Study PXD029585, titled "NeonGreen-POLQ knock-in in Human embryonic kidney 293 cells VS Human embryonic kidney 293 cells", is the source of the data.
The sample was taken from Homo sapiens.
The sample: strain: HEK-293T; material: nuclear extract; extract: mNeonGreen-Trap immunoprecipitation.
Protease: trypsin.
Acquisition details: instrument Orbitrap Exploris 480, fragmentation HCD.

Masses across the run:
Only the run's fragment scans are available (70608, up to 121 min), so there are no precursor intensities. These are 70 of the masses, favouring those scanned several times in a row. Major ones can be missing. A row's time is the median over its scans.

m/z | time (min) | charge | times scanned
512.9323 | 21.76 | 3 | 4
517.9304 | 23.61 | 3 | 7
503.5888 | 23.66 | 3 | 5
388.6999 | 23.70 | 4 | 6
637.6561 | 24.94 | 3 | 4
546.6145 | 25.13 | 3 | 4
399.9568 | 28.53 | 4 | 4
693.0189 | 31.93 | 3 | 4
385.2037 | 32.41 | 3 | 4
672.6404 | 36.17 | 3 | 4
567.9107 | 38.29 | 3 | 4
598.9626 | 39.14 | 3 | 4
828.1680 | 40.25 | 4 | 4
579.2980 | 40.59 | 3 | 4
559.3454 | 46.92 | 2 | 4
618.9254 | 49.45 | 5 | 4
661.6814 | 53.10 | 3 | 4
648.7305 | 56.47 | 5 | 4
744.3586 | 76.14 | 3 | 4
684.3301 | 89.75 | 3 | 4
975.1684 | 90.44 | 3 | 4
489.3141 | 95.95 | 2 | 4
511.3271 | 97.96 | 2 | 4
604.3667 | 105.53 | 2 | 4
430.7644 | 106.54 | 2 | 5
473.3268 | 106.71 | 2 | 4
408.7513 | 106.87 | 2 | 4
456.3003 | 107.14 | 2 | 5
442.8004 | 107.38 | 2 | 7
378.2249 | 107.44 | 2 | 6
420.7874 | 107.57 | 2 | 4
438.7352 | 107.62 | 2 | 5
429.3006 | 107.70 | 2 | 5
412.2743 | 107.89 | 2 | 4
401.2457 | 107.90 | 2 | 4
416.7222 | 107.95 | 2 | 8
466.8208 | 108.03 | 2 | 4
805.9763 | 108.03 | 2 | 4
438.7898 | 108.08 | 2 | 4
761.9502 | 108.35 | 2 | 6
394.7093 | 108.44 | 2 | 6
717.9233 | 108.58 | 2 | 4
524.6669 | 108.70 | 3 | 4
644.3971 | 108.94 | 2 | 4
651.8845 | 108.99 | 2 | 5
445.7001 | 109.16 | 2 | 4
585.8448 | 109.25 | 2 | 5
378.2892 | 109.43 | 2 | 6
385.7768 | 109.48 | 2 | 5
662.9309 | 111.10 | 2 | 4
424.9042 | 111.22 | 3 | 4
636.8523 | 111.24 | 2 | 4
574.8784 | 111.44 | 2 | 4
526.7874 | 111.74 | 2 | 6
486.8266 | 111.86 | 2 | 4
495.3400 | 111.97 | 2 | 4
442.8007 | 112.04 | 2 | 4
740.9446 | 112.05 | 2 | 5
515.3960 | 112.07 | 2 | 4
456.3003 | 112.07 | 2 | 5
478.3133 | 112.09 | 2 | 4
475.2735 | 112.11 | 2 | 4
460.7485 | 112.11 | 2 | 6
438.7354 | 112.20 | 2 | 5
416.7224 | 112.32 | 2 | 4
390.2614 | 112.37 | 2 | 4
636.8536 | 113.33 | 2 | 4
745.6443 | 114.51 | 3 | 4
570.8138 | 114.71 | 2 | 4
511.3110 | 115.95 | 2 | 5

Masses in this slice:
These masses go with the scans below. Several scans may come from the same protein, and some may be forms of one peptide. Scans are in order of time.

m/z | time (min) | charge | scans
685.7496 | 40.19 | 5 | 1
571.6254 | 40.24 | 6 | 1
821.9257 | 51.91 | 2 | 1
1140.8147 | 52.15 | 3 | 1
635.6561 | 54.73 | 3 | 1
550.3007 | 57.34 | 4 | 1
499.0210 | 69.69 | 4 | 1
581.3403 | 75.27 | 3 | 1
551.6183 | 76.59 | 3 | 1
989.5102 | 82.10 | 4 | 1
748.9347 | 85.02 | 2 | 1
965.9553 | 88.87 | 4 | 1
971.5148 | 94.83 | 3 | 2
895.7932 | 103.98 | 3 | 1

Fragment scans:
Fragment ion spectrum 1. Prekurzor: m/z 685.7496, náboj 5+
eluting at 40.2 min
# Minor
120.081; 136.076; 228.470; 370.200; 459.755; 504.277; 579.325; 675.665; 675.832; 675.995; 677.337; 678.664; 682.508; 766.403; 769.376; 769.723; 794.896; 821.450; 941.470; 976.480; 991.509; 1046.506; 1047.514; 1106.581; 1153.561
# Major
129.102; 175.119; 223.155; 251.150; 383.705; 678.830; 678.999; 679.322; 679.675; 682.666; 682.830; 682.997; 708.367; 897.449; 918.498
Shortlist: {"HLHAFANSLKPEQASPSAHSHATSPLEEFKR": "90%"}
Source protein: Sphingomyelin phosphodiesterase 4 (SMPD4, Q9NXE4)
Fragment matches:
175.119  y1
579.325  y4
708.367  y5
821.450  y6
918.498  y7
459.755  y7++
1106.581  y9
897.449  y16++
976.480  y18++
1153.561  y21++
769.376  y21+++
251.150  b2
991.509  b9
370.200  b3-H2O
1047.514  b20-NH3++
223.155  a2
120.081  immonium F

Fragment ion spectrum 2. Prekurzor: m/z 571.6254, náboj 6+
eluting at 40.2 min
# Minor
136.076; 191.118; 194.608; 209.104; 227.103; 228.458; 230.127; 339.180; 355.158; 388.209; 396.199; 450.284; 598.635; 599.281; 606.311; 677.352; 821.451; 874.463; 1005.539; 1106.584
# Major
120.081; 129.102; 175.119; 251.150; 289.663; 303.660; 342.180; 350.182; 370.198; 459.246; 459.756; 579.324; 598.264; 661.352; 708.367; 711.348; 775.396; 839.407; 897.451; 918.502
The same neutral mass as scan 1, in a different charge state and at about the same time. Recurring here: scan 1's y1, y4, y5, y6, y7, y7++, y9 and y16++.
Shortlist: {"HLHAFANSLKPEQASPSAHSHATSPLEEFKR": "99%"}
Source protein: Sphingomyelin phosphodiesterase 4 (SMPD4, Q9NXE4)
Fragment matches:
175.119  y1
450.284  y3
579.324  y4
708.367  y5
821.451  y6
918.502  y7
459.756  y7++
1005.539  y8
1106.584  y9
897.451  y16++
598.635  y16+++
251.150  b2
388.209  b3
194.608  b3++
459.246  b4
230.127  b4++
606.311  b5
303.660  b5++
677.352  b6
339.180  b6++
396.199  b7++
370.198  b3-H2O
227.103  internal PE
120.081  immonium F
Likely also present: AHLM[Oxidation]EIQVNGGTVAEK (3+, m/z 571.63): b2 209.104, b5 598.264, y7 661.352, b6 711.348, y8 775.396, b7 839.407, y9 874.463

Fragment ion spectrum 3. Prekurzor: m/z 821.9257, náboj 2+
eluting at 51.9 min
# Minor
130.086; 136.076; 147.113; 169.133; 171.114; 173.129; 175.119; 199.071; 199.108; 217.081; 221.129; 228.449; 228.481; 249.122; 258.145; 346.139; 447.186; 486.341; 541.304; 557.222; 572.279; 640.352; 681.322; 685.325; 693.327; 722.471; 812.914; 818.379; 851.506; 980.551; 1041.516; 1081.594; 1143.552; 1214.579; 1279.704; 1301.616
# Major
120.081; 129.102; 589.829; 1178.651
Shortlist: {"ESFTPTEEHVLVVR": "99%"}
Source protein: Sphingomyelin phosphodiesterase 4 (SMPD4, Q9NXE4)
Fragment matches:
175.119  y1
486.341  y4
722.471  y6
851.506  y7
980.551  y8
1081.594  y9
541.304  y9++
1178.651  y10
589.829  y10++
1279.704  y11
640.352  y11++
217.081  b2
685.325  b12++
199.071  b2-H2O
346.139  b3-H2O
447.186  b4-H2O
812.914  precursor-H2O++
171.114  internal TP-CO
199.108  internal TP
221.129  internal FT-CO
249.122  internal FT
120.081  immonium F

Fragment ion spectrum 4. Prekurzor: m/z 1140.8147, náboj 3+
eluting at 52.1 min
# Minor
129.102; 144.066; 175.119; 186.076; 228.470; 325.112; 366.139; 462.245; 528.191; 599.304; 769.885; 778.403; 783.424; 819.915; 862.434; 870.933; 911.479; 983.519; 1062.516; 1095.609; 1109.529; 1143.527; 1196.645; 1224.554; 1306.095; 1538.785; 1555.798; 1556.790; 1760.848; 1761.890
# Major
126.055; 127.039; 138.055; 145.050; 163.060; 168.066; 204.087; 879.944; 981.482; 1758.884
Shortlist: {"SAN[Glycan:HexNAc2Hex9]STLAQALHWTR": "90%"}
Source protein: Lipase maturation factor 2 (LMF2, Q9BU23)
Fragment matches:
175.119  y1
462.245  y3
599.304  y4
783.424  y6
911.479  y7
1095.609  y9
1196.645  y10
138.055  oxonium HexNAc fragment
144.066  oxonium HexNAc fragment
168.066  oxonium HexNAc-2H2O
186.076  oxonium HexNAc-H2O
204.087  oxonium HexNAc
366.139  oxonium HexHexNAc
528.191  oxonium Hex2HexNAc
778.403  Y0++
879.944  Y1++
981.482  Y2++
1062.516  Y3++
1143.527  Y4++
1224.554  Y5++
1555.798  Y0
1758.884  Y1
1556.790  Y0 isotope

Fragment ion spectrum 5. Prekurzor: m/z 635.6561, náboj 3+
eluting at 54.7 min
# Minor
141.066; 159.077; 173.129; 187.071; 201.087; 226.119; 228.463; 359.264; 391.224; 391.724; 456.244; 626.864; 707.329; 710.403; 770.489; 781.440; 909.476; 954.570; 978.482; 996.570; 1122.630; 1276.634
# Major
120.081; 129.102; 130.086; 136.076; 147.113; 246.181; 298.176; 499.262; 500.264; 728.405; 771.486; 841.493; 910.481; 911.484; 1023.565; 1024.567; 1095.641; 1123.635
Shortlist: {"ADSINKPFAQQCQDLVK": "90%"}
Source protein: Sphingomyelin phosphodiesterase 4 (SMPD4, Q9NXE4)
Fragment matches:
147.113  y1
246.181  y2
359.264  y3
1276.634  y11
187.071  b2
129.102  y1-H2O
130.086  y1-NH3
707.329  b13-H2O++
159.077  a2
456.244  internal QDLV
120.081  immonium F

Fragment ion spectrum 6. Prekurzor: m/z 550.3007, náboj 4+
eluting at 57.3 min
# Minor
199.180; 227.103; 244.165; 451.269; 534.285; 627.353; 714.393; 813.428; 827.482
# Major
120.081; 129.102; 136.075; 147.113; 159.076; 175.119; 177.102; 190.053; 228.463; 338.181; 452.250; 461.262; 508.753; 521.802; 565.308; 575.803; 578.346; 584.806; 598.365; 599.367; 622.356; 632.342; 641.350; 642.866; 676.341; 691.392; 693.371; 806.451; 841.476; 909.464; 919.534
Shortlist: {"GEQLFLEPELVIPHRQHR": "90%"}
Source protein: Sphingomyelin phosphodiesterase 4 (SMPD4, Q9NXE4)
Fragment matches:
175.119  y1
521.802  y8++
578.346  y9++
642.866  y10++
691.392  y11++
461.262  y11+++
714.393  y17+++
813.428  y6-NH3
159.076  a2
120.081  immonium F

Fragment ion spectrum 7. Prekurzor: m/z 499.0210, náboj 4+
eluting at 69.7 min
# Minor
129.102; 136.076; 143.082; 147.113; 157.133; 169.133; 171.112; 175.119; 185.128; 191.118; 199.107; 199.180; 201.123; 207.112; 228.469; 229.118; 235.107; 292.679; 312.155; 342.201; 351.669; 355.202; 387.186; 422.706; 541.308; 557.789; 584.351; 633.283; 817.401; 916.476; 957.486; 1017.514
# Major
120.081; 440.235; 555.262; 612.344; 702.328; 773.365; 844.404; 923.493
Shortlist: {"ALREAAPVDLLAAFDGHAR": "99%"}
Source protein: Inositol 1,4,5-trisphosphate receptor-interacting protein-like 2 (ITPRIPL2, Q3MIP1)
Fragment matches:
175.119  y1
440.235  y4
555.262  y5
702.328  y6
351.669  y6++
773.365  y7
387.186  y7++
844.404  y8
422.706  y8++
957.486  y9
185.128  b2
541.308  b5
612.344  b6
355.202  b7++
923.493  b9
157.133  a2
584.351  a6
143.082  internal AA
201.123  internal DL-CO
229.118  internal DL
312.155  internal PVD
342.201  internal DLL
120.081  immonium F
Likely also present: FSFPTVALHSMMK (3+, m/z 499.25): y1 147.113, b2 235.107, y5 633.283, y7 817.401, y8 916.476, y9 1017.514

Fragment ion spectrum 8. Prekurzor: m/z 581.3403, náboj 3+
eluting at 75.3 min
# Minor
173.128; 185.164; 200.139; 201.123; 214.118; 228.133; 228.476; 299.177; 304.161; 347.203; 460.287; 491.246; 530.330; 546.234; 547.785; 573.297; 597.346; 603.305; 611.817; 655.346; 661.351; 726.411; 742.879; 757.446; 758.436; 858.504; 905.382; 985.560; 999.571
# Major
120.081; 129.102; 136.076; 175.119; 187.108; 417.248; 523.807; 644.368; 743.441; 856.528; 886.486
Shortlist: {"KIVTSDLEIVNILER": "99%"}
Source protein: Transcription termination factor 1, mitochondrial (MTERF1, Q99551)
Fragment matches:
175.119  y1
304.161  y2
417.248  y3
530.330  y4
743.441  y6
856.528  y7
985.560  y8
644.368  b6
757.446  b7
886.486  b8
999.571  b9
726.411  y6-NH3
173.128  internal VT-CO
200.139  internal NI-CO
201.123  internal VT
214.118  internal VN
228.133  internal NI

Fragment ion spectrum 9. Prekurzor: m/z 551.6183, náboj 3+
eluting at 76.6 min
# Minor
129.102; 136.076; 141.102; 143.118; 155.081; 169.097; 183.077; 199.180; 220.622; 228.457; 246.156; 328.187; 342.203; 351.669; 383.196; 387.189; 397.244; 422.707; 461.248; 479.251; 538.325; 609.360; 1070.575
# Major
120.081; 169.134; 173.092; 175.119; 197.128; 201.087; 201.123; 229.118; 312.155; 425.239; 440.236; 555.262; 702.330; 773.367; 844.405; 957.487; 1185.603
Relative to scan 7, this peptide measures about 340.22 Da lighter. Recurring here: that scan's y5, y6, y6++, y7, y7++, y8, y8++ and y9. Moved by the same mass: scan 7's b5 to 201.087 (b2 here).
Shortlist: {"EAAPVDLLAAFDGHAR": "99%"}
Source protein: Inositol 1,4,5-trisphosphate receptor-interacting protein-like 2 (ITPRIPL2, Q3MIP1)
Fragment matches:
175.119  y1
246.156  y2
440.236  y4
220.622  y4++
555.262  y5
702.330  y6
351.669  y6++
773.367  y7
387.189  y7++
844.405  y8
422.707  y8++
957.487  y9
479.251  y9++
1070.575  y10
1185.603  y11
461.248  y13+++
201.087  b2
183.077  b2-H2O
173.092  a2
141.102  internal AP-CO
169.097  internal AP
169.134  internal PV-CO
197.128  internal PV
201.123  internal DL-CO
229.118  internal DL
312.155  internal PVD
328.187  internal VDL
342.203  internal DLL
425.239  internal PVDL
538.325  internal PVDLL
609.360  internal PVDLLA
120.081  immonium F

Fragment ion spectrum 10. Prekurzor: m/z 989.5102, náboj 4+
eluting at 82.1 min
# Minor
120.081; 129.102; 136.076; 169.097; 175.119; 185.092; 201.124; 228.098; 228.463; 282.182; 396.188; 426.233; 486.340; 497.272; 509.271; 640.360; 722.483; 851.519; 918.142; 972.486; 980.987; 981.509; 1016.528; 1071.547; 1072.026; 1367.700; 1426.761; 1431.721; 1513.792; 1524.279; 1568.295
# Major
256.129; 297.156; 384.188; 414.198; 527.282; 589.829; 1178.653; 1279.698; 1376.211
Relative to scan 3, this peptide measures about 2312.17 Da heavier. Recurring here: that scan's y1, y4, y7, y10, y10++, y11 and y11++.
Shortlist: {"LSVSSALYSPAQPSLQALHAYQESFTPTEEHVLVVR": "90%"}
Source protein: Sphingomyelin phosphodiesterase 4 (SMPD4, Q9NXE4)
Fragment matches:
175.119  y1
486.340  y4
851.519  y7
1178.653  y10
589.829  y10++
1279.698  y11
640.360  y11++
1426.761  y12
1513.792  y13
1071.547  y18++
1376.211  y24++
1524.279  y27++
1016.528  y27+++
201.124  b2
1367.700  y24-NH3++
1431.721  y25-NH3++
282.182  b3-H2O
527.282  b6-H2O
169.097  internal PA
185.092  internal SP
256.129  internal SPA
297.156  internal PAQ
384.188  internal SPAQ
426.233  internal QPSL
497.272  internal PSLQA
120.081  immonium F
136.076  immonium Y

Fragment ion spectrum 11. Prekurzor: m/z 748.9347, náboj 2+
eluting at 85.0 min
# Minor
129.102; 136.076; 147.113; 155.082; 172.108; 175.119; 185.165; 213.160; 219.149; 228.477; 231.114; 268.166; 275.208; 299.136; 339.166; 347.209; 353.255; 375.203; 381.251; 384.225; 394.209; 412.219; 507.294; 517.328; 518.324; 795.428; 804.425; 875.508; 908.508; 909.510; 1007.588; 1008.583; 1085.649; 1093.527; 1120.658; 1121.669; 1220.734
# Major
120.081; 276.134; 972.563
Shortlist: {"GSPGLIPGGALALAFR": "90%"}
Source protein: Inositol 1,4,5-trisphosphate receptor-interacting protein-like 2 (ITPRIPL2, Q3MIP1)
Fragment matches:
175.119  y1
875.508  y9
972.563  y10
1085.649  y11
299.136  b4
412.219  b5
394.209  b5-H2O
507.294  b6-H2O
384.225  a5
155.082  internal PG
268.166  internal PGL
381.251  internal PGLI
120.081  immonium F

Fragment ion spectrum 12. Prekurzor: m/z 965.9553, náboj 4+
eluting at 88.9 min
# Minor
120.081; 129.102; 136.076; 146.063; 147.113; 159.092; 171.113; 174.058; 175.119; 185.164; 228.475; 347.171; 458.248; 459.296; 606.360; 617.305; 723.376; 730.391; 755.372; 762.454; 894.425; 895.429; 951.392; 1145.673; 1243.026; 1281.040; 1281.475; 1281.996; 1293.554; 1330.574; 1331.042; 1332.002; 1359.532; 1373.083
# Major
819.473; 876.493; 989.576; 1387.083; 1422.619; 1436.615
Shortlist: {"[Acetyl]-MEEYAREPCPWRIVDDCGGAFTM[Oxidation]GVIGGGVFQAIK": "85%"}
Source protein: Mitochondrial import inner membrane translocase subunit Tim17-B (TIMM17B, O60830)
Fragment matches:
147.113  y1
459.296  y4
606.360  y5
762.454  y7
819.473  y8
876.493  y9
989.576  y10
1145.673  y12
174.058  b1
951.392  b7
1387.083  b24++
1436.615  b25++
129.102  y1-H2O
146.063  a1
171.113  internal IG
347.171  internal FQA
120.081  immonium F
136.076  immonium Y
159.092  immonium W

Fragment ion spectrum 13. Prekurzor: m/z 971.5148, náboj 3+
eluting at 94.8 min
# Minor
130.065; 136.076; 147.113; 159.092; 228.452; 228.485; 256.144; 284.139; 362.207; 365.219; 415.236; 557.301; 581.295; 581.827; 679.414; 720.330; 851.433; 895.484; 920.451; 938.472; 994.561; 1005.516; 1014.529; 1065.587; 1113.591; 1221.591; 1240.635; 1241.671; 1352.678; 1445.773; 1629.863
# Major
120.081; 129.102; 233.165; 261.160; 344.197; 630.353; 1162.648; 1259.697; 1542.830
Shortlist: {"LFTAPTFTGSFLSPWPPAVTDASFKVK": "99%"}
Source protein: Sphingomyelin phosphodiesterase 4 (SMPD4, Q9NXE4)
Fragment matches:
147.113  y1
679.414  y6
895.484  y8
994.561  y9
1065.587  y10
1162.648  y11
581.827  y11++
1259.697  y12
630.353  y12++
1445.773  y13
1542.830  y14
1629.863  y15
1240.635  y23++
261.160  b2
362.207  b3
129.102  y1-H2O
344.197  b3-H2O
415.236  b4-H2O
1352.678  b13-H2O
233.165  a2
256.144  internal PW-CO
284.139  internal PW
365.219  internal PPAV
581.295  internal PPAVTD
120.081  immonium F
159.092  immonium W

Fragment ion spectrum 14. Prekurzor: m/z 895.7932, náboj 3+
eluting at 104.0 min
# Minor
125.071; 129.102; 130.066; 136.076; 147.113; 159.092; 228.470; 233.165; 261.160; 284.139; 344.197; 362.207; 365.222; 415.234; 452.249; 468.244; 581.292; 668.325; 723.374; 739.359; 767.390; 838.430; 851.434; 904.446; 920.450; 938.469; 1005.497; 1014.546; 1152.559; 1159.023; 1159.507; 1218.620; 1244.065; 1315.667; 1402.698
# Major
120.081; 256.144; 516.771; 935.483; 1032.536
Relative to scan 13, the neutral mass is about 227.16 Da lighter. Shared peaks include scan 13's b2, b3 and y1. Shifted by that mass: that scan's y6 to 452.249 (y4 here), y8 to 668.325 (y6 here), y9 to 767.390 (y7 here), y10 to 838.430 (y8 here), y11 to 935.483 (y9 here).
Shortlist: {"LFTAPTFTGSFLSPWPPAVTDASFK": "99%"}
Source protein: Sphingomyelin phosphodiesterase 4 (SMPD4, Q9NXE4)
Fragment matches:
147.113  y1
452.249  y4
284.139  y5++
668.325  y6
767.390  y7
838.430  y8
935.483  y9
468.244  y9++
1032.536  y10
516.771  y10++
1218.620  y11
1315.667  y12
1402.698  y13
261.160  b2
362.207  b3
129.102  y1-H2O
344.197  b3-H2O
415.234  b4-H2O
1005.497  b10-H2O
233.165  a2
581.292  internal PPAVTD
120.081  immonium F
159.092  immonium W

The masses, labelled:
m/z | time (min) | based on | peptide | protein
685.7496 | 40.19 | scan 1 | HLHAFANSLKPEQASPSAHSHATSPLEEFKR | SMPD4
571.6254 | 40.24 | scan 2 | HLHAFANSLKPEQASPSAHSHATSPLEEFKR | SMPD4
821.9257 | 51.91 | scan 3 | ESFTPTEEHVLVVR | SMPD4
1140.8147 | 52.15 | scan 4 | SAN[Glycan:HexNAc2Hex9]STLAQALHWTR | LMF2
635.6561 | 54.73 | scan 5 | ADSINKPFAQQCQDLVK | SMPD4
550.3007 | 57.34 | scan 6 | GEQLFLEPELVIPHRQHR | SMPD4
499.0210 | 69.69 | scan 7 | ALREAAPVDLLAAFDGHAR | ITPRIPL2
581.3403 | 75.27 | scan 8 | KIVTSDLEIVNILER | MTERF1
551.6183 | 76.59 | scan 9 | EAAPVDLLAAFDGHAR | ITPRIPL2
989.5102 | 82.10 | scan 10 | LSVSSALYSPAQPSLQALHAYQESFTPTEEHVLVVR | SMPD4
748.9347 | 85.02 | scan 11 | GSPGLIPGGALALAFR | ITPRIPL2
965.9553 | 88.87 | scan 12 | [Acetyl]-MEEYAREPCPWRIVDDCGGAFTM[Oxidation]GVIGGGVFQAIK | TIMM17B
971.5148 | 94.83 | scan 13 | LFTAPTFTGSFLSPWPPAVTDASFKVK | SMPD4
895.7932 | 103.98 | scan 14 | LFTAPTFTGSFLSPWPPAVTDASFK | SMPD4

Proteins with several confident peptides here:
- Scans 1, 2, 3, 5, 6, 10, 13 and 14: 7 peptides of Sphingomyelin phosphodiesterase 4 (SMPD4, Q9NXE4). These scans cover residues 57-73, 335-370, 375-405 and 524-568 of its 866 residues.
- Scans 7, 9 and 11: 3 peptides of Inositol 1,4,5-trisphosphate receptor-interacting protein-like 2 (ITPRIPL2, Q3MIP1). These scans cover residues 138-153 and 471-489 of its 535 residues.